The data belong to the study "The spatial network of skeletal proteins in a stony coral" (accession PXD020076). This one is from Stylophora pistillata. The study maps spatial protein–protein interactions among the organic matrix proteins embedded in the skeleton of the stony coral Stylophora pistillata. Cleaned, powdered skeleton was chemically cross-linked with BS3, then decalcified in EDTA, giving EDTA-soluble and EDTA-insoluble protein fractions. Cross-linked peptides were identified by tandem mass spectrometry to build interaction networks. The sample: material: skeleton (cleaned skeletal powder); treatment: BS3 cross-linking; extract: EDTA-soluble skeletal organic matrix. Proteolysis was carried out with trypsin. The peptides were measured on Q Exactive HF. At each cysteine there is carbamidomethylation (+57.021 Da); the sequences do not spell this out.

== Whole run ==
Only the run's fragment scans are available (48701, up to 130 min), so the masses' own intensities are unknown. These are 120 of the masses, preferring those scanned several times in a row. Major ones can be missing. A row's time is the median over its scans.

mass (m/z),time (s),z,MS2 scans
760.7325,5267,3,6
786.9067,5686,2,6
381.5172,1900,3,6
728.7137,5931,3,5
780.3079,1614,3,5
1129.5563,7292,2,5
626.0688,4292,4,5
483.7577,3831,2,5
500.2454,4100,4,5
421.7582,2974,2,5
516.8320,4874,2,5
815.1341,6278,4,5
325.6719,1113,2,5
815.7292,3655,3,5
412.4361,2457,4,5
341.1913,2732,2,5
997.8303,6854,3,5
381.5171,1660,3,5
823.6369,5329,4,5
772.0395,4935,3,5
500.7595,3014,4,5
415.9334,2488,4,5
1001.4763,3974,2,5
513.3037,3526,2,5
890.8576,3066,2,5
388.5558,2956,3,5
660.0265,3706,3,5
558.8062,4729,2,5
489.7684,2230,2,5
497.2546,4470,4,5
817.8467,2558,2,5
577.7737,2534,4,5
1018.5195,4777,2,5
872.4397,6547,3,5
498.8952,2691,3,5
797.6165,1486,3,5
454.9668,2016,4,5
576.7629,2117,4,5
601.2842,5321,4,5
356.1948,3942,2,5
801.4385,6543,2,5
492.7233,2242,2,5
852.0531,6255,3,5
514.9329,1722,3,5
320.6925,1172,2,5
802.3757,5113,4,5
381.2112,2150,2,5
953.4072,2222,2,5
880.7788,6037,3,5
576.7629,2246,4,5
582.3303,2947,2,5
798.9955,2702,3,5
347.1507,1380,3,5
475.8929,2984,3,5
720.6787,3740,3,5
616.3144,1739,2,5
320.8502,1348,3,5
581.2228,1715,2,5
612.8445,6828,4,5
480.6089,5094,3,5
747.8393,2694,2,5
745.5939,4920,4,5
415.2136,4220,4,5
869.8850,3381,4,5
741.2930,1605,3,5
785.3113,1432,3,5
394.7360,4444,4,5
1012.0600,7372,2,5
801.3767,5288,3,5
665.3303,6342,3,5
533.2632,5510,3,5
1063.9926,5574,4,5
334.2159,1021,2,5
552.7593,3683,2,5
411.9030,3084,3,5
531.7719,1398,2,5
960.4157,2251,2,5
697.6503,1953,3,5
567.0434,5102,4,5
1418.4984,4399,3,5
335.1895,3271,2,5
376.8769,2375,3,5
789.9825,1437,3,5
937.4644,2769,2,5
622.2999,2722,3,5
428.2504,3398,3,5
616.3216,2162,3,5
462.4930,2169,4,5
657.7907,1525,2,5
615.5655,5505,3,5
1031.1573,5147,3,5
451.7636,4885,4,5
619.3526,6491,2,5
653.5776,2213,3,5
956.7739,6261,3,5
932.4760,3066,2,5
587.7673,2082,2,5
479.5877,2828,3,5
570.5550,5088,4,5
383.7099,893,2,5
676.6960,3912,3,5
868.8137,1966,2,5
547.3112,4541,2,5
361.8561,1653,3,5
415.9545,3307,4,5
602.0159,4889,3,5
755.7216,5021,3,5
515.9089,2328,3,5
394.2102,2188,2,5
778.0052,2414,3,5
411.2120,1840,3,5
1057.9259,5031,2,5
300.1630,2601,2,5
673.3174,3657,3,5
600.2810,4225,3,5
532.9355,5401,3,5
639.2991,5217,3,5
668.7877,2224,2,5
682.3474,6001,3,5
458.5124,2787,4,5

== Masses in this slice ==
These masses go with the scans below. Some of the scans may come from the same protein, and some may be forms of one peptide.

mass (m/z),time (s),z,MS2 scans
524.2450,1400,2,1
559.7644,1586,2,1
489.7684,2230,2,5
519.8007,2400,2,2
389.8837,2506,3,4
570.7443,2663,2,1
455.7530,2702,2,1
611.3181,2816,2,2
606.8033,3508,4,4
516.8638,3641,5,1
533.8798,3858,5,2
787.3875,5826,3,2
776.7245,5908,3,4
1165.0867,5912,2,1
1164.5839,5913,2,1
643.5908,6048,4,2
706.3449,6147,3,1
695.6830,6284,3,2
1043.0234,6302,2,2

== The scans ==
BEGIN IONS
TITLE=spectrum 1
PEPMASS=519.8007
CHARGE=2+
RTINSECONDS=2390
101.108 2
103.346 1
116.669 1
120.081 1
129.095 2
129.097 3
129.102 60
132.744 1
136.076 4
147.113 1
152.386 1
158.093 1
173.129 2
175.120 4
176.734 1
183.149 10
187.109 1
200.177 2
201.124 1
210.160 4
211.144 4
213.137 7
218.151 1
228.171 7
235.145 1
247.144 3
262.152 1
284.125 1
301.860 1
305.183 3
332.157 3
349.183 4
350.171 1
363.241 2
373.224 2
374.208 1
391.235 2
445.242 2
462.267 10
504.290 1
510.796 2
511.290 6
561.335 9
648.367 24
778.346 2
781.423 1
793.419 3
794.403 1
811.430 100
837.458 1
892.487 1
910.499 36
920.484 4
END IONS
Sequences that fit:
* KVYSVLSSR (prob. 0.99)
From: carbonic anhydrase (CA2, C0IX24)
Identified fragments: 101.11 -> a_1+, 136.08 -> imm. Y, 158.09 -> y_1-NH3+, 173.13 -> internal LS-CO, 175.12 -> y_1+, 187.11 -> internal SV, 200.18 -> a_2+, 201.12 -> internal LS, 210.16 -> b_2-H2O+, 211.14 -> b_2-NH3+, 228.17 -> b_2+, 262.15 -> y_2+, 332.16 -> y_3-NH3+, 349.18 -> y_3+, 350.17 -> internal VYS, 363.24 -> a_3+, 373.22 -> b_3-H2O+, 374.21 -> b_3-NH3+, 391.24 -> b_3+, 445.24 -> y_4-NH3+, 462.27 -> y_4+, 510.80 -> precursor-H2O++, 511.29 -> precursor-NH3++, 561.34 -> y_5+, 648.37 -> y_6+, 793.42 -> y_7-H2O+, 794.40 -> y_7-NH3+, 811.43 -> y_7+, 892.49 -> y_8-H2O+, 910.50 -> y_8+

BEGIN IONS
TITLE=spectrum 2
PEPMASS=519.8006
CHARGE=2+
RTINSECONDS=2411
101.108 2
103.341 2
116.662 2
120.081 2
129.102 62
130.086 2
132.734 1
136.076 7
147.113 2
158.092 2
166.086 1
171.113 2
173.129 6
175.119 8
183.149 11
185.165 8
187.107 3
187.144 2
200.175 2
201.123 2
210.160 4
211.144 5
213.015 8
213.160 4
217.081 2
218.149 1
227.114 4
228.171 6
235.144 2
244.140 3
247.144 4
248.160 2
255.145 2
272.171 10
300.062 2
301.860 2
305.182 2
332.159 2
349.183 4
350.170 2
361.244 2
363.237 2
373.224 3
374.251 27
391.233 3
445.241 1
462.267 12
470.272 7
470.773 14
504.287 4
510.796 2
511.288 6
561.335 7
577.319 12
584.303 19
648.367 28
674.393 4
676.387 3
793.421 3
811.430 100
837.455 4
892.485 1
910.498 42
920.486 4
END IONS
The same precursor as scan 1 and at about the same time. Shared peaks include that scan's b_3+, y_1+, y_3+, y_4+, y_5+, y_6+, y_7+ and y_8+.
Sequences that fit:
* KVYSVLSSR (prob. 0.99)
From: carbonic anhydrase (CA2, C0IX24)
Identified fragments: 101.11 -> a_1+, 136.08 -> imm. Y, 158.09 -> y_1-NH3+, 173.13 -> internal LS-CO, 175.12 -> y_1+, 185.17 -> internal VL-CO, 187.11 -> internal SV, 200.18 -> a_2+, 201.12 -> internal LS, 210.16 -> b_2-H2O+, 211.14 -> b_2-NH3+, 213.16 -> internal VL, 228.17 -> b_2+, 244.14 -> y_2-H2O+, 332.16 -> y_3-NH3+, 349.18 -> y_3+, 350.17 -> internal VYS, 363.24 -> a_3+, 373.22 -> b_3-H2O+, 391.23 -> b_3+, 445.24 -> y_4-NH3+, 462.27 -> y_4+, 510.80 -> precursor-H2O++, 511.29 -> precursor-NH3++, 561.34 -> y_5+, 648.37 -> y_6+, 793.42 -> y_7-H2O+, 811.43 -> y_7+, 892.49 -> y_8-H2O+, 910.50 -> y_8+

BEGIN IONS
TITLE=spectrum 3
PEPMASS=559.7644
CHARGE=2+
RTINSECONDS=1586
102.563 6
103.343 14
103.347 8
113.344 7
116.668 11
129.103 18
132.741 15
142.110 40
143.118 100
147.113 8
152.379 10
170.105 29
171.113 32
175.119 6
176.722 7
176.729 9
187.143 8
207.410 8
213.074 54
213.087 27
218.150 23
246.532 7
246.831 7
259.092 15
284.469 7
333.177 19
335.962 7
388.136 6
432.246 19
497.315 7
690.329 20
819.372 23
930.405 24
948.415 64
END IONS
Sequences that fit:
* AVEEEEVDAK (prob. 0.99)
From: carbonic anhydrase (CA2, C0IX24)
Identified fragments: 129.10 -> y_1-H2O+, 143.12 -> a_2+, 147.11 -> y_1+, 171.11 -> b_2+, 218.15 -> y_2+, 259.09 -> internal EE, 333.18 -> y_3+, 388.14 -> internal EEE, 432.25 -> y_4+, 690.33 -> y_6+, 819.37 -> y_7+, 930.41 -> y_8-H2O+, 948.42 -> y_8+

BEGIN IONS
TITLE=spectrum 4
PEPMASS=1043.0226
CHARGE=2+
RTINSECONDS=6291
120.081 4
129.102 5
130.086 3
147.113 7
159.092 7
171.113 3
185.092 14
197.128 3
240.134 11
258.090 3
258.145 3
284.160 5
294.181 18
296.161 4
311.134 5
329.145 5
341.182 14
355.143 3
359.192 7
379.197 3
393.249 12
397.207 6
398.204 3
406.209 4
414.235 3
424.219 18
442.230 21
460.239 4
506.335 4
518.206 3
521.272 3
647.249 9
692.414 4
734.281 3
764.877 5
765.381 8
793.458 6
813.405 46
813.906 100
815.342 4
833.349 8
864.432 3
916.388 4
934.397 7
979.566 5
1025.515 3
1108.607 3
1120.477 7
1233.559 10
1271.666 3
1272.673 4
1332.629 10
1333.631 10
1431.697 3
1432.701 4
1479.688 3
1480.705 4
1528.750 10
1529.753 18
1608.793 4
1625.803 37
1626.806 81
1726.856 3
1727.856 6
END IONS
Sequences that fit:
* GSLTTPPCYESVTWIVFK (prob. 0.99)
From: carbonic anhydrase (CA2, C0IX24)
Identified fragments: 120.08 -> imm. F, 129.10 -> y_1-H2O+, 130.09 -> y_1-NH3+, 147.11 -> y_1+, 159.09 -> imm. W, 240.13 -> b_3-H2O+, 258.15 -> b_3+, 294.18 -> y_2+, 296.16 -> internal TPP, 341.18 -> b_4-H2O+, 355.14 -> internal PPC, 359.19 -> b_4+, 393.25 -> y_3+, 397.21 -> internal TTPP, 442.23 -> b_5-H2O+, 460.24 -> b_5+, 506.34 -> y_4+, 518.21 -> internal PPCY, 647.25 -> internal PPCYE, 692.41 -> y_5+, 734.28 -> internal PPCYES, 764.88 -> y_12++, 765.38 -> y_12++ isotope, 793.46 -> y_6+, 813.41 -> y_13++, 979.57 -> y_8+, 1108.61 -> y_9+, 1271.67 -> y_10+, 1272.67 -> y_10+ isotope, 1431.70 -> y_11+, 1432.70 -> y_11+ isotope, 1528.75 -> y_12+, 1529.75 -> y_12+ isotope, 1625.80 -> y_13+, 1726.86 -> y_14+

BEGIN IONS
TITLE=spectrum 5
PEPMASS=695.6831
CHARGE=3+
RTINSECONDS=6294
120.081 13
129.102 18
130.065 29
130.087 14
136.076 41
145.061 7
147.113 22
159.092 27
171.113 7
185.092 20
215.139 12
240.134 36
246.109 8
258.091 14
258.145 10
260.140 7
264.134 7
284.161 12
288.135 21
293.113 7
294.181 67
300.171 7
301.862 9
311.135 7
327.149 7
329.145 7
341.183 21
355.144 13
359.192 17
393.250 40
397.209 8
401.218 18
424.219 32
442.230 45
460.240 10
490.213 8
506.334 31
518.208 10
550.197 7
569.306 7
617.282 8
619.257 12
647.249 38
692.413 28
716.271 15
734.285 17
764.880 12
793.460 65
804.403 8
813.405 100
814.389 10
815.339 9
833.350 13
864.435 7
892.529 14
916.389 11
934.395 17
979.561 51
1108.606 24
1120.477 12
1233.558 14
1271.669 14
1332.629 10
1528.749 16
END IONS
Same neutral mass as scan 4, at another charge and at about the same time. The peaks in common include scan 4's y_5+, y_6+, y_8+, y_9+, y_10+, y_12+, y_12++ and y_13++.
Sequences that fit:
* GSLTTPPCYESVTWIVFK (prob. 0.99)
From: carbonic anhydrase (CA2, C0IX24)
Identified fragments: 120.08 -> imm. F, 129.10 -> y_1-H2O+, 130.09 -> y_1-NH3+, 136.08 -> imm. Y, 145.06 -> b_2+, 147.11 -> y_1+, 159.09 -> imm. W, 215.14 -> internal LT, 240.13 -> b_3-H2O+, 258.09 -> internal PC, 258.15 -> b_3+, 260.14 -> internal TW-CO, 288.14 -> internal TW, 293.11 -> internal YE, 294.18 -> y_2+, 300.17 -> internal WI, 341.18 -> b_4-H2O+, 355.14 -> internal PPC, 359.19 -> b_4+, 393.25 -> y_3+, 397.21 -> internal TTPP, 401.22 -> internal TWI, 442.23 -> b_5-H2O+, 460.24 -> b_5+, 506.33 -> y_4+, 518.21 -> internal PPCY, 550.20 -> internal PCYE, 647.25 -> internal PPCYE, 692.41 -> y_5+, 734.29 -> internal PPCYES, 764.88 -> y_12++, 793.46 -> y_6+, 804.40 -> y_13-H2O++, 813.41 -> y_13++, 892.53 -> y_7+, 979.56 -> y_8+, 1108.61 -> y_9+, 1271.67 -> y_10+, 1528.75 -> y_12+

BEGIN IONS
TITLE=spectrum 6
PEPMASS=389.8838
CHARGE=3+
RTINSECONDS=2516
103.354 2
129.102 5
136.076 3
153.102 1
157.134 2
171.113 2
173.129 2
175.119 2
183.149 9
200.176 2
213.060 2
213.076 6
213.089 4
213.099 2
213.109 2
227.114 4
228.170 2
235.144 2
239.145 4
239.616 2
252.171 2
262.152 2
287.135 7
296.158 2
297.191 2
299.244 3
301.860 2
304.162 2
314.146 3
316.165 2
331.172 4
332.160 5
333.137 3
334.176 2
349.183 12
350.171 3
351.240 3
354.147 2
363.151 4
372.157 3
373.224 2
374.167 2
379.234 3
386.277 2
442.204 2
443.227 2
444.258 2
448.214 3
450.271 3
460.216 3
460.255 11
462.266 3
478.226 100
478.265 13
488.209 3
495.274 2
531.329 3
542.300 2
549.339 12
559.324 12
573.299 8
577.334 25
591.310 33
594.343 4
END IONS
Compared with scan 1, this peptide measures about 129.04 Da heavier. Shared peaks include scan 1's b_2+. Moved by the same mass: that scan's y_1+ to 304.16 (y_2+ here), y_3+ to 478.23 (y_4+ here), y_4+ to 591.31 (y_5+ here).
Sequences that fit:
* KVYSVLSSRE (prob. 0.98)
From: carbonic anhydrase (CA2, C0IX24)
Identified fragments: 136.08 -> imm. Y, 200.18 -> a_2+, 228.17 -> b_2+, 239.62 -> y_4++, 287.14 -> y_2-NH3+, 296.16 -> y_5++, 304.16 -> y_2+, 331.17 -> internal SSR, 332.16 -> internal VYS-H2O, 350.17 -> internal VYS, 373.22 -> b_3-H2O+, 374.17 -> y_3-NH3+, 444.26 -> internal LSSR, 450.27 -> a_4+, 460.22 -> y_4-H2O+, 460.26 -> b_4-H2O+, 478.23 -> y_4+, 478.27 -> b_4+, 549.34 -> a_5+, 559.32 -> b_5-H2O+, 573.30 -> y_5-H2O+, 577.33 -> b_5+, 591.31 -> y_5+

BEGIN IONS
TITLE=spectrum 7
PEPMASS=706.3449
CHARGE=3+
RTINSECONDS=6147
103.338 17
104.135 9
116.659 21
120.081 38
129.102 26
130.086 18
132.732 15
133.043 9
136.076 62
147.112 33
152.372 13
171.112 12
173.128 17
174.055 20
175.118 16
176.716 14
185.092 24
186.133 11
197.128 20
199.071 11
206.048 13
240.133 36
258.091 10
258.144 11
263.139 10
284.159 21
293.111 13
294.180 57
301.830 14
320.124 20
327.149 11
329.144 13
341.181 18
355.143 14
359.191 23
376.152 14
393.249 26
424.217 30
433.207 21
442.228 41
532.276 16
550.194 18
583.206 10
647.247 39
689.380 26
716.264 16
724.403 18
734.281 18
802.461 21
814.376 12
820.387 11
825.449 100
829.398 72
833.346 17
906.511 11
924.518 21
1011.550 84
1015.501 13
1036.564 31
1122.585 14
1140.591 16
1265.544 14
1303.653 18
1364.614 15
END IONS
Against scan 4, this peptide measures about 31.98 Da heavier. Recurring here: scan 4's b_3+, b_4+, y_1+, y_2+ and y_3+. Moved by the same mass: that scan's y_5+ to 724.40, y_6+ to 825.45, y_8+ to 1011.55, y_9+ to 1140.59, y_10+ to 1303.65.
Sequences that fit:
* GSLTTPPCYESVTW[+31.9898]IVFK (prob. 0.90)
From: carbonic anhydrase (CA2, C0IX24)
Identified fragments: 120.08 -> imm. F, 129.10 -> y_1-H2O+, 130.09 -> y_1-NH3+, 133.04 -> imm. C(cam), 136.08 -> imm. Y, 147.11 -> y_1+, 197.13 -> y_3++, 240.13 -> b_3-H2O+, 258.09 -> internal PC, 258.14 -> b_3+, 293.11 -> internal YE, 294.18 -> y_2+, 320.12 -> internal TW[+31.9898], 341.18 -> b_4-H2O+, 355.14 -> internal PPC, 359.19 -> b_4+, 393.25 -> y_3+, 433.21 -> internal TW[+31.9898]I, 442.23 -> b_5-H2O+, 532.28 -> internal VTW[+31.9898]I, 550.19 -> internal PCYE, 647.25 -> internal PPCYE, 724.40 -> y_5+, 734.28 -> internal PPCYES, 814.38 -> b_8+, 820.39 -> y_13-H2O++, 825.45 -> y_6+, 829.40 -> y_13++, 906.51 -> y_7-H2O+, 924.52 -> y_7+, 1011.55 -> y_8+, 1122.59 -> y_9-H2O+, 1140.59 -> y_9+, 1303.65 -> y_10+

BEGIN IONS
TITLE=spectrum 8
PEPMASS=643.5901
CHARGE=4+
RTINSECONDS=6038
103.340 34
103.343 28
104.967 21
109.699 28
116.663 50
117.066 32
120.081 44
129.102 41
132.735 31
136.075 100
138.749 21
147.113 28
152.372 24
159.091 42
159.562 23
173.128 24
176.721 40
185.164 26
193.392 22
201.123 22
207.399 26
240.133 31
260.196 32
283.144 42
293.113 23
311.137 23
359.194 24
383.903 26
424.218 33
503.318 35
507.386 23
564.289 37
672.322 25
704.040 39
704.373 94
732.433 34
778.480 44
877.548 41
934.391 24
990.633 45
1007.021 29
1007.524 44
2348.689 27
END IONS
Sequences that fit:
* GSLTTPPCYESVTWIVFKDKIK isolated at M+2 (prob. 0.90)
From: carbonic anhydrase (CA2, C0IX24)
Identified fragments: 117.07 -> a_2+, 120.08 -> imm. F, 129.10 -> y_1-H2O+, 136.08 -> imm. Y, 147.11 -> y_1+, 159.09 -> imm. W, 173.13 -> internal SL-CO, 201.12 -> internal SL, 240.13 -> b_3-H2O+, 260.20 -> y_2+, 293.11 -> internal YE, 359.19 -> b_4+, 503.32 -> y_4+, 704.04 -> y_17+++, 704.37 -> y_17+++ isotope, 732.43 -> y_12++, 778.48 -> y_6+, 877.55 -> y_7+, 990.63 -> y_8+, 1007.02 -> y_16++, 1007.52 -> y_16++ isotope

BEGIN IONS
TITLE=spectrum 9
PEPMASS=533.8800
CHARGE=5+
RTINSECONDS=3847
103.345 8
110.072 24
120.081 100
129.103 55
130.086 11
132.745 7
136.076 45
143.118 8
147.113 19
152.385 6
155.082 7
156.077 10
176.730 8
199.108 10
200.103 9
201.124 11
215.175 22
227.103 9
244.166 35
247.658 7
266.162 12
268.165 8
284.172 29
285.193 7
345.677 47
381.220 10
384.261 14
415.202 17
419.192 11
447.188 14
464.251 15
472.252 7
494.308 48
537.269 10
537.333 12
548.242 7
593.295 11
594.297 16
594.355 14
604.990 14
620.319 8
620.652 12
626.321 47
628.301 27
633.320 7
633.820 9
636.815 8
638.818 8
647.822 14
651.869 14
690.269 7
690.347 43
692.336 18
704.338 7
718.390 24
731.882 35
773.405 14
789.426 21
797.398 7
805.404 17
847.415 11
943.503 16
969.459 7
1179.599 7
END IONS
Sequences that fit:
* LKAQYGGAPGLMCDN[+0.9840]IRPVQPLHK isolated at M+1 (prob. 0.60)
* LKAQYGGAPGLMCDNIRPVQ[+0.9840]PLHK isolated at M+1 (prob. 0.30)
* none of these (prob. 0.10)
From: carbonic anhydrase (CA2, C0IX24)
Identified fragments for the first candidate: 110.07 -> imm. H, 129.10 -> y_1-H2O+, 130.09 -> y_1-NH3+, 136.08 -> imm. Y, 147.11 -> y_1+, 247.66 -> y_4++, 266.16 -> y_2-H2O+, 268.17 -> internal PGL, 284.17 -> y_2+, 472.25 -> b_10++, 494.31 -> y_4+, 718.39 -> b_7+, 789.43 -> b_8+, 943.50 -> b_10+

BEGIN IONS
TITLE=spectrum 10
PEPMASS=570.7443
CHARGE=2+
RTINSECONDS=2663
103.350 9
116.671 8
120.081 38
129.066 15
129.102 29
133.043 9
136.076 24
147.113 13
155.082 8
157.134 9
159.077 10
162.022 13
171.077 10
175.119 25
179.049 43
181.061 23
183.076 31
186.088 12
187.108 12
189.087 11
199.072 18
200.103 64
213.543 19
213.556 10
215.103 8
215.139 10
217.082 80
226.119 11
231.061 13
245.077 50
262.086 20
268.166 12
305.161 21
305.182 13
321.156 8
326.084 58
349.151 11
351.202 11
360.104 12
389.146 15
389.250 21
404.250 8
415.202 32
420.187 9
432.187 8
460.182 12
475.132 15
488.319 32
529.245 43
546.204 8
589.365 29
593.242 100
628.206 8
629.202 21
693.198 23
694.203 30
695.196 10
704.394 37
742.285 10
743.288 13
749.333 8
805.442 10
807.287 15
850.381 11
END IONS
Sequences that fit:
* AQYGGAPGLM[+15.9949]C (prob. 0.98)
From: carbonic anhydrase (CA2, C0IX24)
Identified fragments: 133.04 -> imm. C(cam), 136.08 -> imm. Y, 179.05 -> y_1+, 183.08 -> b_2-NH3+, 186.09 -> internal GGA, 200.10 -> b_2+, 226.12 -> internal GAP, 262.09 -> y_2-CH4SO+, 268.17 -> internal PGL, 326.08 -> y_2+, 349.15 -> internal QYG, 415.20 -> internal PGLM[+15.9949], 420.19 -> b_4+, 460.18 -> b_5-NH3+, 529.25 -> y_5-CH4SO+, 593.24 -> y_5+

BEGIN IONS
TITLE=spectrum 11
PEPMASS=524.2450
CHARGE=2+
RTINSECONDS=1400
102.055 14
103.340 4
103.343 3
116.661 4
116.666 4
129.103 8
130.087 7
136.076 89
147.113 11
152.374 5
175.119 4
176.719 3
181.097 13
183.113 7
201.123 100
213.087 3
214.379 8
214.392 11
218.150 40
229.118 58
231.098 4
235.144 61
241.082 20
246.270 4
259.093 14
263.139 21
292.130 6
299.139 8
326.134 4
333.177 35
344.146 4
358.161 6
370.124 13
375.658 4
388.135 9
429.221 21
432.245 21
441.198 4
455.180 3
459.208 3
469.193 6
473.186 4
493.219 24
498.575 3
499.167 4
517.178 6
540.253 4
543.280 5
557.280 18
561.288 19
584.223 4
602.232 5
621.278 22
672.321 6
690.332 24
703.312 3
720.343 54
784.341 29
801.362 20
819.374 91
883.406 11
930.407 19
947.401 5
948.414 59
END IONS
Relative to scan 3, the neutral mass is about 71.04 Da lighter. The peaks in common include scan 3's y_1+, y_2+, y_3+, y_4+, y_6+, y_7+ and y_8+.
Sequences that fit:
* VEEEEVDAK (prob. 0.99)
From: carbonic anhydrase (CA2, C0IX24)
Identified fragments: 102.06 -> imm. E, 129.10 -> y_1-H2O+, 130.09 -> y_1-NH3+, 147.11 -> y_1+, 201.12 -> a_2+, 218.15 -> y_2+, 229.12 -> b_2+, 231.10 -> internal EE-CO, 241.08 -> internal EE-H2O, 259.09 -> internal EE, 326.13 -> internal EVD-H2O, 333.18 -> y_3+, 344.15 -> internal EVD, 358.16 -> b_3+, 370.12 -> internal EEE-H2O, 388.14 -> internal EEE, 432.25 -> y_4+, 469.19 -> b_4-H2O+, 473.19 -> internal EEVD, 517.18 -> internal EEEE, 543.28 -> y_5-H2O+, 561.29 -> y_5+, 672.32 -> y_6-H2O+, 690.33 -> y_6+, 801.36 -> y_7-H2O+, 819.37 -> y_7+, 930.41 -> y_8-H2O+, 948.41 -> y_8+

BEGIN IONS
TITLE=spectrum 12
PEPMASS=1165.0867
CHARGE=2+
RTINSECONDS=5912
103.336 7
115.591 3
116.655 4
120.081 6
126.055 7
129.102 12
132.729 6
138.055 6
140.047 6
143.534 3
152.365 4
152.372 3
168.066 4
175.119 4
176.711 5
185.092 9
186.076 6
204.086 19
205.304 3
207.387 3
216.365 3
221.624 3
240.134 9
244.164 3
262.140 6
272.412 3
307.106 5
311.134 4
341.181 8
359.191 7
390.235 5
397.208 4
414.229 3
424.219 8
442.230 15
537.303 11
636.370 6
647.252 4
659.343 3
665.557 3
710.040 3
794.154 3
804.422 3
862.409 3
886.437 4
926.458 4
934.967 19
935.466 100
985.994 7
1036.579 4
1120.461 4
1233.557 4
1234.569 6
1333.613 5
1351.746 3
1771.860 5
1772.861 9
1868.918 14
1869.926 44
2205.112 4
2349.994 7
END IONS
Sequences that fit:
* GSLTTPPCYESVTWIVFKDK isolated at M+1 (prob. 0.90)
From: carbonic anhydrase (CA2, C0IX24)
Identified fragments: 120.08 -> imm. F, 129.10 -> y_1-H2O+, 240.13 -> b_3-H2O+, 262.14 -> y_2+, 341.18 -> b_4-H2O+, 359.19 -> b_4+, 390.24 -> y_3+, 397.21 -> internal TTPP, 442.23 -> b_5-H2O+, 537.30 -> y_4+, 636.37 -> y_5+, 647.25 -> internal PPCYE, 886.44 -> y_14++, 926.46 -> y_15-NH3++, 934.97 -> y_15++, 935.47 -> y_15++ isotope, 1036.58 -> y_8+, 1771.86 -> y_14+, 1772.86 -> y_14+ isotope, 1868.92 -> y_15+, 1869.93 -> y_15+ isotope

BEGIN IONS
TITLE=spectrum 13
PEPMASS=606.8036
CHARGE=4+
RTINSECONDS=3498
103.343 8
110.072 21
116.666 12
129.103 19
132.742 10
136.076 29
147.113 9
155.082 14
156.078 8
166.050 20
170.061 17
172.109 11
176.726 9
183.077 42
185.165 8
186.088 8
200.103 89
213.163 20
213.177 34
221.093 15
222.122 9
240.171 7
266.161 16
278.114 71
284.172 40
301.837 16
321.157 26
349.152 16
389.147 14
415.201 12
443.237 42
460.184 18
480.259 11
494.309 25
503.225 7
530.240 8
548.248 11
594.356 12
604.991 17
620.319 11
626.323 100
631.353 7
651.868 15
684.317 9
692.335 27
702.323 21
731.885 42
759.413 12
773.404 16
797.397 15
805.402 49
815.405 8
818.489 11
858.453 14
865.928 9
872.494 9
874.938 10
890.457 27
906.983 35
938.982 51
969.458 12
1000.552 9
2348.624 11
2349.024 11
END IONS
Sequences that fit:
* AQYGGAPGLMCDN[+0.9840]IRPVQPLHK isolated at M+1 (prob. 0.85)
* none of these (prob. 0.15)
From: carbonic anhydrase (CA2, C0IX24)
Identified fragments: 110.07 -> imm. H, 129.10 -> y_1-H2O+, 136.08 -> imm. Y, 147.11 -> y_1+, 172.11 -> a_2+, 183.08 -> b_2-NH3+, 186.09 -> internal GGA, 200.10 -> b_2+, 266.16 -> y_2-H2O+, 278.11 -> internal YGG, 284.17 -> y_2+, 349.15 -> internal QYG, 460.18 -> b_5-NH3+, 494.31 -> y_4+, 530.24 -> b_6-H2O+, 548.25 -> b_6+, 684.32 -> b_8-H2O+, 702.32 -> b_8+, 797.40 -> b_9-H2O+, 815.41 -> b_9+, 818.49 -> y_7+

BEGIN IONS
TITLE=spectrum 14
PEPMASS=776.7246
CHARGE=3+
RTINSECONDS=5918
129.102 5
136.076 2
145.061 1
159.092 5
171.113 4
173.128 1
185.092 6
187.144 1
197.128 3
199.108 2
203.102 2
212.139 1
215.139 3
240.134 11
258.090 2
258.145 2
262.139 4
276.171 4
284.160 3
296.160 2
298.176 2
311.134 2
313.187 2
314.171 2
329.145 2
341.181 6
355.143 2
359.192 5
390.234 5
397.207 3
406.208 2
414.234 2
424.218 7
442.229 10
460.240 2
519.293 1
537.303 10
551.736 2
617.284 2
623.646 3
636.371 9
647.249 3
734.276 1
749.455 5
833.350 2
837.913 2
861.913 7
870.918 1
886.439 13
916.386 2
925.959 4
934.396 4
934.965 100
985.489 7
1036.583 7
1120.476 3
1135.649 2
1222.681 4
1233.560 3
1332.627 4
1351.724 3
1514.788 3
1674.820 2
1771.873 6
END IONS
Compared with scan 4, the neutral mass is about 243.12 Da heavier. Recurring here: scan 4's b_3+, b_4+ and b_5+. Moved by the same mass: scan 4's y_1+ to 390.23 (y_3+ here), y_2+ to 537.30 (y_4+ here), y_3+ to 636.37 (y_5+ here), y_4+ to 749.46 (y_6+ here), y_6+ to 1036.58 (y_8+ here).
Sequences that fit:
* GSLTTPPCYESVTWIVFKDK (prob. 0.99)
From: carbonic anhydrase (CA2, C0IX24)
Identified fragments: 129.10 -> y_1-H2O+, 136.08 -> imm. Y, 145.06 -> b_2+, 159.09 -> imm. W, 171.11 -> internal TP-CO, 185.09 -> internal TT-H2O, 187.14 -> internal LT-CO, 197.13 -> internal LT-H2O, 199.11 -> internal TP, 203.10 -> internal TT, 215.14 -> internal LT, 240.13 -> b_3-H2O+, 258.09 -> internal PC, 258.15 -> b_3+, 262.14 -> y_2+, 276.17 -> internal FK, 296.16 -> internal TPP, 341.18 -> b_4-H2O+, 355.14 -> internal PPC, 359.19 -> b_4+, 390.23 -> y_3+, 397.21 -> internal TTPP, 442.23 -> b_5-H2O+, 460.24 -> b_5+, 519.29 -> y_4-H2O+, 537.30 -> y_4+, 636.37 -> y_5+, 647.25 -> internal PPCYE, 734.28 -> internal PPCYES, 749.46 -> y_6+, 837.91 -> y_13++, 886.44 -> y_14++, 925.96 -> y_15-H2O++, 934.97 -> y_15++, 985.49 -> y_16++, 1036.58 -> y_8+, 1135.65 -> y_9+, 1222.68 -> y_10+, 1351.72 -> y_11+, 1514.79 -> y_12+, 1674.82 -> y_13+, 1771.87 -> y_14+

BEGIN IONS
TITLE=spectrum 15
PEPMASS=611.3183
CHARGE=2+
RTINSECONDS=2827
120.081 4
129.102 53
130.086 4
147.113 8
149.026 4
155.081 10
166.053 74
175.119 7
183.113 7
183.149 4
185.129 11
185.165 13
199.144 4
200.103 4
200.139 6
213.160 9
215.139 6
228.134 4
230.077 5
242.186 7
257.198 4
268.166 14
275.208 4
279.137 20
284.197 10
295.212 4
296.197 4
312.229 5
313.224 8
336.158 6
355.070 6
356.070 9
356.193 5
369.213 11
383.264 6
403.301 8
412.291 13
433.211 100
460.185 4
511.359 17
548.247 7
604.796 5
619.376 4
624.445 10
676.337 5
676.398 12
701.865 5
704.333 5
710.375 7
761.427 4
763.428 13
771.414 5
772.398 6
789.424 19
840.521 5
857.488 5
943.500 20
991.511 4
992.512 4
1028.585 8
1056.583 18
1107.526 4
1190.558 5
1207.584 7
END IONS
Sequences that fit:
* LKAQYGGAPGLM[+15.9949] (prob. 0.99)
From: carbonic anhydrase (CA2, C0IX24)
Identified fragments: 155.08 -> internal PG, 166.05 -> y_1+, 200.10 -> internal AQ, 200.14 -> internal KA, 215.14 -> y_2-CH4SO+, 242.19 -> b_2+, 268.17 -> internal PGL, 279.14 -> y_2+, 295.21 -> b_3-H2O+, 296.20 -> b_3-NH3+, 313.22 -> b_3+, 336.16 -> y_3+, 369.21 -> y_4-CH4SO+, 433.21 -> y_4+, 761.43 -> a_8+, 771.41 -> b_8-H2O+, 772.40 -> b_8-NH3+, 789.42 -> b_8+, 943.50 -> b_10+, 1028.59 -> a_11+, 1056.58 -> b_11+

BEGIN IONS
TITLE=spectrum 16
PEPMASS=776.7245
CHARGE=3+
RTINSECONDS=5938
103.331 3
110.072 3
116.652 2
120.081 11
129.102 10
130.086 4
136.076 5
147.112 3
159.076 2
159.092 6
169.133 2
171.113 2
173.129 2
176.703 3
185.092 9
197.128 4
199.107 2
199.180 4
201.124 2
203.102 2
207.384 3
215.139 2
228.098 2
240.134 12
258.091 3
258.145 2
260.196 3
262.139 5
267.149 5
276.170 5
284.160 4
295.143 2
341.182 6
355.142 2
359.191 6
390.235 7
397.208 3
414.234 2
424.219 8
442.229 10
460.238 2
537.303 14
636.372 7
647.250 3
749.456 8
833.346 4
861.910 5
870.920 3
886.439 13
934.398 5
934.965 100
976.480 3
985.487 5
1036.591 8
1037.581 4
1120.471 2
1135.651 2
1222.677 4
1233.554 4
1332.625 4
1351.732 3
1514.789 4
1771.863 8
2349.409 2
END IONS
Same precursor as scan 14 and at about the same time. Shared peaks include that scan's y_9+, y_10+, y_11+, y_12+, y_14+, y_14++, y_15++ and y_16++.
Sequences that fit:
* GSLTTPPCYESVTWIVFKDK (prob. 0.99)
From: carbonic anhydrase (CA2, C0IX24)
Identified fragments: 120.08 -> imm. F, 129.10 -> y_1-H2O+, 130.09 -> y_1-NH3+, 136.08 -> imm. Y, 147.11 -> y_1+, 159.09 -> imm. W, 171.11 -> internal TP-CO, 173.13 -> internal SL-CO, 185.09 -> internal TT-H2O, 197.13 -> internal LT-H2O, 199.11 -> internal TP, 201.12 -> internal SL, 203.10 -> internal TT, 215.14 -> internal LT, 240.13 -> b_3-H2O+, 258.09 -> internal PC, 258.15 -> b_3+, 262.14 -> y_2+, 276.17 -> internal FK, 341.18 -> b_4-H2O+, 355.14 -> internal PPC, 359.19 -> b_4+, 390.24 -> y_3+, 397.21 -> internal TTPP, 442.23 -> b_5-H2O+, 460.24 -> b_5+, 537.30 -> y_4+, 636.37 -> y_5+, 647.25 -> internal PPCYE, 749.46 -> y_6+, 886.44 -> y_14++, 934.97 -> y_15++, 976.48 -> y_16-H2O++, 985.49 -> y_16++, 1036.59 -> y_8+, 1135.65 -> y_9+, 1222.68 -> y_10+, 1351.73 -> y_11+, 1514.79 -> y_12+, 1771.86 -> y_14+

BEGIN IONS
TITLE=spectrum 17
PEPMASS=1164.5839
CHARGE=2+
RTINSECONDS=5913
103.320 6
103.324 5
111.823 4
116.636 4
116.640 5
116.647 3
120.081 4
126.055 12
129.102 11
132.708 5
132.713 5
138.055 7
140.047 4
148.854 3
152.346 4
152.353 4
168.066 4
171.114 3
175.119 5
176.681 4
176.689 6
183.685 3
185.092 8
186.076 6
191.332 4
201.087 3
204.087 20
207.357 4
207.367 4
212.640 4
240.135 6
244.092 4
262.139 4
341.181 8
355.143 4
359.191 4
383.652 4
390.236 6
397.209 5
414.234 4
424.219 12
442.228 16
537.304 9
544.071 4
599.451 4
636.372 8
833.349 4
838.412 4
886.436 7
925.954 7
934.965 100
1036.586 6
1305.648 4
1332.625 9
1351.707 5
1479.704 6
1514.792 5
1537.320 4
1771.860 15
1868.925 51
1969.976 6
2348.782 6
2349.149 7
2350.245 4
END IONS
Same neutral mass as scan 14, at another charge and at about the same time. The peaks in common include that scan's y_4+, y_5+, y_8+, y_11+, y_12+, y_14+, y_14++ and y_15++.
Sequences that fit:
* GSLTTPPCYESVTWIVFKDK (prob. 0.99)
From: carbonic anhydrase (CA2, C0IX24)
Identified fragments: 120.08 -> imm. F, 129.10 -> y_1-H2O+, 240.14 -> b_3-H2O+, 262.14 -> y_2+, 341.18 -> b_4-H2O+, 355.14 -> internal PPC, 359.19 -> b_4+, 390.24 -> y_3+, 397.21 -> internal TTPP, 442.23 -> b_5-H2O+, 537.30 -> y_4+, 636.37 -> y_5+, 886.44 -> y_14++, 925.95 -> y_15-H2O++, 934.97 -> y_15++, 1036.59 -> y_8+, 1351.71 -> y_11+, 1514.79 -> y_12+, 1771.86 -> y_14+, 1868.93 -> y_15+, 1969.98 -> y_16+

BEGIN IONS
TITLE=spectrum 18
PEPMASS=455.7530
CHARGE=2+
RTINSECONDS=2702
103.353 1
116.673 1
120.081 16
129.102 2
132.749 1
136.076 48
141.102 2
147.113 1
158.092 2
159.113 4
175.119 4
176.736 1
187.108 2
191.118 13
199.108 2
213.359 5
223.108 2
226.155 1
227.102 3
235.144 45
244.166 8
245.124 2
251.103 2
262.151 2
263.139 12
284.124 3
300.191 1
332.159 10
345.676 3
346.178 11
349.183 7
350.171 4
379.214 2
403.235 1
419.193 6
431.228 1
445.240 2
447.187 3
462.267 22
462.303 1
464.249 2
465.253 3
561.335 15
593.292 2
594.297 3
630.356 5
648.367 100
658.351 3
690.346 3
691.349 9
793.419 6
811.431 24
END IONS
Relative to scan 2, the neutral mass is about 128.10 Da lighter. Shared peaks include scan 2's y_1+, y_3+, y_4+, y_5+, y_6+ and y_7+. Moved by the same mass: that scan's b_3+ to 263.14 (b_2+ here).
Sequences that fit:
* VYSVLSSR (prob. 0.99)
From: carbonic anhydrase (CA2, C0IX24)
Identified fragments: 136.08 -> imm. Y, 158.09 -> y_1-NH3+, 159.11 -> internal SV-CO, 175.12 -> y_1+, 187.11 -> internal SV, 223.11 -> internal YS-CO, 235.14 -> a_2+, 251.10 -> internal YS, 262.15 -> y_2+, 263.14 -> b_2+, 300.19 -> internal SVL, 332.16 -> b_3-H2O+, 349.18 -> y_3+, 350.17 -> b_3+, 431.23 -> b_4-H2O+, 445.24 -> y_4-NH3+, 462.27 -> y_4+, 561.34 -> y_5+, 630.36 -> y_6-H2O+, 648.37 -> y_6+, 793.42 -> y_7-H2O+, 811.43 -> y_7+

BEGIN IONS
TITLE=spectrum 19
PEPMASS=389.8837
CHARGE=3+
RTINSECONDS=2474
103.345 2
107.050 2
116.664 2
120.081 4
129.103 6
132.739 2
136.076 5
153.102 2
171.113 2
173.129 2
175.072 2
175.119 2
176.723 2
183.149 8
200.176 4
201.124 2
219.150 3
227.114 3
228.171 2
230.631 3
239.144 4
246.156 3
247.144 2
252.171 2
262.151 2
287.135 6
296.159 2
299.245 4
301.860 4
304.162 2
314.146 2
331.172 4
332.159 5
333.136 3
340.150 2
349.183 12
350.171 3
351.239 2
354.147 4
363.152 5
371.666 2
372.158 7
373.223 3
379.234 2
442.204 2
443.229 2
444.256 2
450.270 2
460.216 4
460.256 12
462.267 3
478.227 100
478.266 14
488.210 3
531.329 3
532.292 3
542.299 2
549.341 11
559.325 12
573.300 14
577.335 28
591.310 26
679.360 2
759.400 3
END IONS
The same precursor as scan 6. Recurring here: scan 6's b_2+, b_4+, b_5+, y_2+, y_4+, y_5+ and y_5++.
Sequences that fit:
* KVYSVLSSRE (prob. 0.99)
From: carbonic anhydrase (CA2, C0IX24)
Identified fragments: 136.08 -> imm. Y, 173.13 -> internal LS-CO, 175.07 -> internal SS, 200.18 -> a_2+, 201.12 -> internal LS, 228.17 -> b_2+, 230.63 -> b_4-H2O++, 287.14 -> y_2-NH3+, 296.16 -> y_5++, 304.16 -> y_2+, 331.17 -> internal SSR, 332.16 -> internal VYS-H2O, 350.17 -> internal VYS, 373.22 -> b_3-H2O+, 444.26 -> internal LSSR, 450.27 -> a_4+, 460.22 -> y_4-H2O+, 460.26 -> b_4-H2O+, 478.23 -> y_4+, 478.27 -> b_4+, 549.34 -> a_5+, 559.33 -> b_5-H2O+, 573.30 -> y_5-H2O+, 577.34 -> b_5+, 591.31 -> y_5+, 759.40 -> y_7-H2O+

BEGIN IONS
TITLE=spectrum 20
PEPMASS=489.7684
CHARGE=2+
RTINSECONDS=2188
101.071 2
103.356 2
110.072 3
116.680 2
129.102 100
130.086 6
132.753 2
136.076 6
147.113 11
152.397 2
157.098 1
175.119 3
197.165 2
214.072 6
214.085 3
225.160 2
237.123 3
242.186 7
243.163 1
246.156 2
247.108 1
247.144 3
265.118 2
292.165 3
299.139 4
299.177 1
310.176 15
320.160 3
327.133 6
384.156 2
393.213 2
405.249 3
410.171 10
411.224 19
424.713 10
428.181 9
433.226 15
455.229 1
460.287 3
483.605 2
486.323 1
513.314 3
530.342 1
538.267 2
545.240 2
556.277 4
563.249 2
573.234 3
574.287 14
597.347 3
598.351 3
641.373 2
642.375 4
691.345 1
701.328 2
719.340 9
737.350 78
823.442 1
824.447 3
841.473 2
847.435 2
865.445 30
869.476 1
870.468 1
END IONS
Sequences that fit:
* IKYYTYK (prob. 0.98)
From: carbonic anhydrase (CA2, C0IX24)
Identified fragments: 129.10 -> y_1-H2O+, 130.09 -> y_1-NH3+, 136.08 -> imm. Y, 147.11 -> y_1+, 225.16 -> b_2-NH3+, 237.12 -> internal YT-CO, 242.19 -> b_2+, 247.11 -> internal YT-H2O, 265.12 -> internal YT, 292.17 -> y_2-H2O+, 299.14 -> internal YY-CO, 310.18 -> y_2+, 327.13 -> internal YY, 393.21 -> y_3-H2O+, 405.25 -> b_3+, 410.17 -> internal YYT-H2O, 411.22 -> y_3+, 424.71 -> y_6-NH3++, 428.18 -> internal YYT, 433.23 -> y_6++, 455.23 -> internal KYY, 556.28 -> y_4-H2O+, 574.29 -> y_4+, 719.34 -> y_5-H2O+, 737.35 -> y_5+, 847.44 -> y_6-H2O+, 865.45 -> y_6+

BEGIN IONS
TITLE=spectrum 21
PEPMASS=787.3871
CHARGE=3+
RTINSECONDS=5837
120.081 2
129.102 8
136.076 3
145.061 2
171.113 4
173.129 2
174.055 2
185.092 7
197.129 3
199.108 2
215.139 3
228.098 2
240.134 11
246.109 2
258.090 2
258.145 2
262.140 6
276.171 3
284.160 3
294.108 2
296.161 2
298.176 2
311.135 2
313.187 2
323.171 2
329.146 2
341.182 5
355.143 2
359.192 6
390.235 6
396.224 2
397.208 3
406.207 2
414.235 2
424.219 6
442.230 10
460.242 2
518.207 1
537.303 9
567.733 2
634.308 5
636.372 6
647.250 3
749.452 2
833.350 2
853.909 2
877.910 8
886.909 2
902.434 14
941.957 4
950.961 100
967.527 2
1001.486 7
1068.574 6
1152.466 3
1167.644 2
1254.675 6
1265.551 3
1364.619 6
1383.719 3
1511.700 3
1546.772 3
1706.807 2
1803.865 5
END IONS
Compared with scan 17, this peptide measures about 31.99 Da heavier. The peaks in common include scan 17's b_4+, y_2+, y_3+, y_4+ and y_5+. Moved by the same mass, divided by the ion's charge: scan 17's y_8+ to 1068.57, y_11+ to 1383.72, y_12+ to 1546.77, y_14+ to 1803.87, y_14++ to 902.43.
Sequences that fit:
* GSLTTPPCYESVTW[+31.9898]IVFKDK (prob. 0.90)
From: carbonic anhydrase (CA2, C0IX24)
Identified fragments: 120.08 -> imm. F, 129.10 -> y_1-H2O+, 136.08 -> imm. Y, 145.06 -> b_2+, 171.11 -> internal TP-CO, 197.13 -> internal LT-H2O, 199.11 -> internal TP, 215.14 -> internal LT, 240.13 -> b_3-H2O+, 258.09 -> internal PC, 258.15 -> b_3+, 262.14 -> y_2+, 276.17 -> internal FK, 296.16 -> internal TPP, 341.18 -> b_4-H2O+, 355.14 -> internal PPC, 359.19 -> b_4+, 390.24 -> y_3+, 397.21 -> internal TTPP, 442.23 -> b_5-H2O+, 460.24 -> b_5+, 518.21 -> internal PPCY, 537.30 -> y_4+, 636.37 -> y_5+, 647.25 -> internal PPCYE, 749.45 -> y_6+, 853.91 -> y_13++, 902.43 -> y_14++, 941.96 -> y_15-H2O++, 950.96 -> y_15++, 967.53 -> y_7+, 1001.49 -> y_16++, 1068.57 -> y_8+, 1167.64 -> y_9+, 1254.68 -> y_10+, 1383.72 -> y_11+, 1546.77 -> y_12+, 1706.81 -> y_13+, 1803.87 -> y_14+

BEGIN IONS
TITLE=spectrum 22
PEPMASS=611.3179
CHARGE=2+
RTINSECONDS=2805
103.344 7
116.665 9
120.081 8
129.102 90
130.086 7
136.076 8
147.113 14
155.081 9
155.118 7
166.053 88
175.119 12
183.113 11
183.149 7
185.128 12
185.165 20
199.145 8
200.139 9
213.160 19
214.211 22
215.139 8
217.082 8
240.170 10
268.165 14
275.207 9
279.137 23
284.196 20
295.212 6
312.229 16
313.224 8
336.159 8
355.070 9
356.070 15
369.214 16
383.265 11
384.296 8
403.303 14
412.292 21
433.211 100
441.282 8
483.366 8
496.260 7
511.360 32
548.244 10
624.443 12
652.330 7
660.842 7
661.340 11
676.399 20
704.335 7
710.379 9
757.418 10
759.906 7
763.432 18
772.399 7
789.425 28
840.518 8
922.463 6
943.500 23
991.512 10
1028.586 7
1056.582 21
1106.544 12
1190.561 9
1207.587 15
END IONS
Same precursor as scan 15 and at about the same time. Shared peaks include that scan's b_3+, b_8+, b_10+, b_11+, y_1+, y_2+, y_3+ and y_4+.
Sequences that fit:
* LKAQYGGAPGLM[+15.9949] (prob. 0.99)
From: carbonic anhydrase (CA2, C0IX24)
Identified fragments: 136.08 -> imm. Y, 166.05 -> y_1+, 215.14 -> y_2-CH4SO+, 268.17 -> internal PGL, 279.14 -> y_2+, 295.21 -> b_3-H2O+, 313.22 -> b_3+, 336.16 -> y_3+, 369.21 -> y_4-CH4SO+, 433.21 -> y_4+, 441.28 -> b_4+, 772.40 -> b_8-NH3+, 789.43 -> b_8+, 943.50 -> b_10+, 1028.59 -> a_11+, 1056.58 -> b_11+

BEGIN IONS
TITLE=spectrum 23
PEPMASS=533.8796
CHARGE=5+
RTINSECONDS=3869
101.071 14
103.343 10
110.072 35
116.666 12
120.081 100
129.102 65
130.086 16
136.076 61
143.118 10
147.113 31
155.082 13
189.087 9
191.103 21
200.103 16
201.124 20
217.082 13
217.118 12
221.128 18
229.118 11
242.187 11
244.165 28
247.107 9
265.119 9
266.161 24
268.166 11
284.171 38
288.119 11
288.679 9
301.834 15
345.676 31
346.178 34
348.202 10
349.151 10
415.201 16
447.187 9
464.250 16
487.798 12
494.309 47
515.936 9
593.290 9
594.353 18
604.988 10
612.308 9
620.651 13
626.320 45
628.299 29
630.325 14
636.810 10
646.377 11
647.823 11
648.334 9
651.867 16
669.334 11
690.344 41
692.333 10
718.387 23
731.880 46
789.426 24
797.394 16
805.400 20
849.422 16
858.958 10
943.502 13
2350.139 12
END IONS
Sequences that fit:
* LKAQYGGAPGLMCDN[+0.9840]IRPVQPLHK isolated at M+1 (prob. 0.80)
* LKAQYGGAPGLMCDNIRPVQPLHK isolated at M+2 (prob. 0.05)
* none of these (prob. 0.15)
From: carbonic anhydrase (CA2, C0IX24)
Identified fragments for the first candidate: 101.07 -> imm. Q, 110.07 -> imm. H, 129.10 -> y_1-H2O+, 130.09 -> y_1-NH3+, 136.08 -> imm. Y, 147.11 -> y_1+, 242.19 -> b_2+, 266.16 -> y_2-H2O+, 268.17 -> internal PGL, 284.17 -> y_2+, 348.20 -> internal PLH, 349.15 -> internal QYG, 487.80 -> y_8++, 494.31 -> y_4+, 718.39 -> b_7+, 789.43 -> b_8+, 943.50 -> b_10+

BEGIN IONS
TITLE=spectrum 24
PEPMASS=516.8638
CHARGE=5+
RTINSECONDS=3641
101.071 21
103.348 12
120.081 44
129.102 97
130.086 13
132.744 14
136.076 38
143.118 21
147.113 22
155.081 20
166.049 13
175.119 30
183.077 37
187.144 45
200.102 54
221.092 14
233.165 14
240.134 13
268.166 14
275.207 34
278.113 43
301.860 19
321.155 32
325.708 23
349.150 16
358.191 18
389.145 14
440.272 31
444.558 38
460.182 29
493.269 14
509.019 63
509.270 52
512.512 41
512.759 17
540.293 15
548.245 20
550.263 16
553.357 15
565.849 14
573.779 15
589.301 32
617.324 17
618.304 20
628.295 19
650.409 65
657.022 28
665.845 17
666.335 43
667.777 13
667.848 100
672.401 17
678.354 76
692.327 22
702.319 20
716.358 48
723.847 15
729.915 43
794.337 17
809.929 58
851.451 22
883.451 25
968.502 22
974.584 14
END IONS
Sequences that fit:
* AQYGGAPGLMCDN[+0.9840]IRPVQPLHKR isolated at M+1 (prob. 0.80)
* AQYGGAPGLMCDNIRPVQPLHKR isolated at M+2 (prob. 0.05)
From: carbonic anhydrase (CA2, C0IX24)
Identified fragments for the first candidate: 101.07 -> imm. Q, 136.08 -> imm. Y, 175.12 -> y_1+, 183.08 -> b_2-NH3+, 200.10 -> b_2+, 268.17 -> internal PGL, 278.11 -> internal YGG, 325.71 -> y_5++, 349.15 -> internal QYG, 440.27 -> y_3+, 460.18 -> b_5-NH3+, 548.25 -> b_6+, 553.36 -> y_4+, 565.85 -> y_9++, 650.41 -> y_5+, 702.32 -> b_8+, 974.58 -> y_8+

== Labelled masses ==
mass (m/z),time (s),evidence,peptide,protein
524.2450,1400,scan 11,VEEEEVDAK,CA2
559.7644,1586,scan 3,AVEEEEVDAK,CA2
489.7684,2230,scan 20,IKYYTYK,CA2
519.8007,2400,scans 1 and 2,KVYSVLSSR,CA2
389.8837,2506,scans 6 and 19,KVYSVLSSRE,CA2
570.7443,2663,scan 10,AQYGGAPGLM[+15.9949]C,CA2
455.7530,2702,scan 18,VYSVLSSR,CA2
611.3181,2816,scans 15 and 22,LKAQYGGAPGLM[+15.9949],CA2
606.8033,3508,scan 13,AQYGGAPGLMCDN[+0.9840]IRPVQPLHK isolated at M+1,CA2
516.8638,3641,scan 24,AQYGGAPGLMCDN[+0.9840]IRPVQPLHKR isolated at M+1 (uncertain),CA2
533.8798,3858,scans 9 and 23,LKAQYGGAPGLMCDN[+0.9840]IRPVQPLHK isolated at M+1 (uncertain),CA2
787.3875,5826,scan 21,GSLTTPPCYESVTW[+31.9898]IVFKDK,CA2
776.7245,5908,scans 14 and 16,GSLTTPPCYESVTWIVFKDK,CA2
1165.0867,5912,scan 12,GSLTTPPCYESVTWIVFKDK isolated at M+1,CA2
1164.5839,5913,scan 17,GSLTTPPCYESVTWIVFKDK,CA2
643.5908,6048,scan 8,GSLTTPPCYESVTWIVFKDKIK isolated at M+2,CA2
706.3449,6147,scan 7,GSLTTPPCYESVTW[+31.9898]IVFK,CA2
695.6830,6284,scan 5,GSLTTPPCYESVTWIVFK,CA2
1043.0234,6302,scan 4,GSLTTPPCYESVTWIVFK,CA2

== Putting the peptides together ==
- Scans 1, 2, 3, 4, 5, 6, 7, 8, 9, 10, 11, 12, 13, 14, 15, 16, 17, 18, 19, 20, 21, 22, 23 and 24: 14 peptides of carbonic anhydrase (CA2, C0IX24). These scans cover residues 230-239, 242-270 and 282-316 of its 316 residues.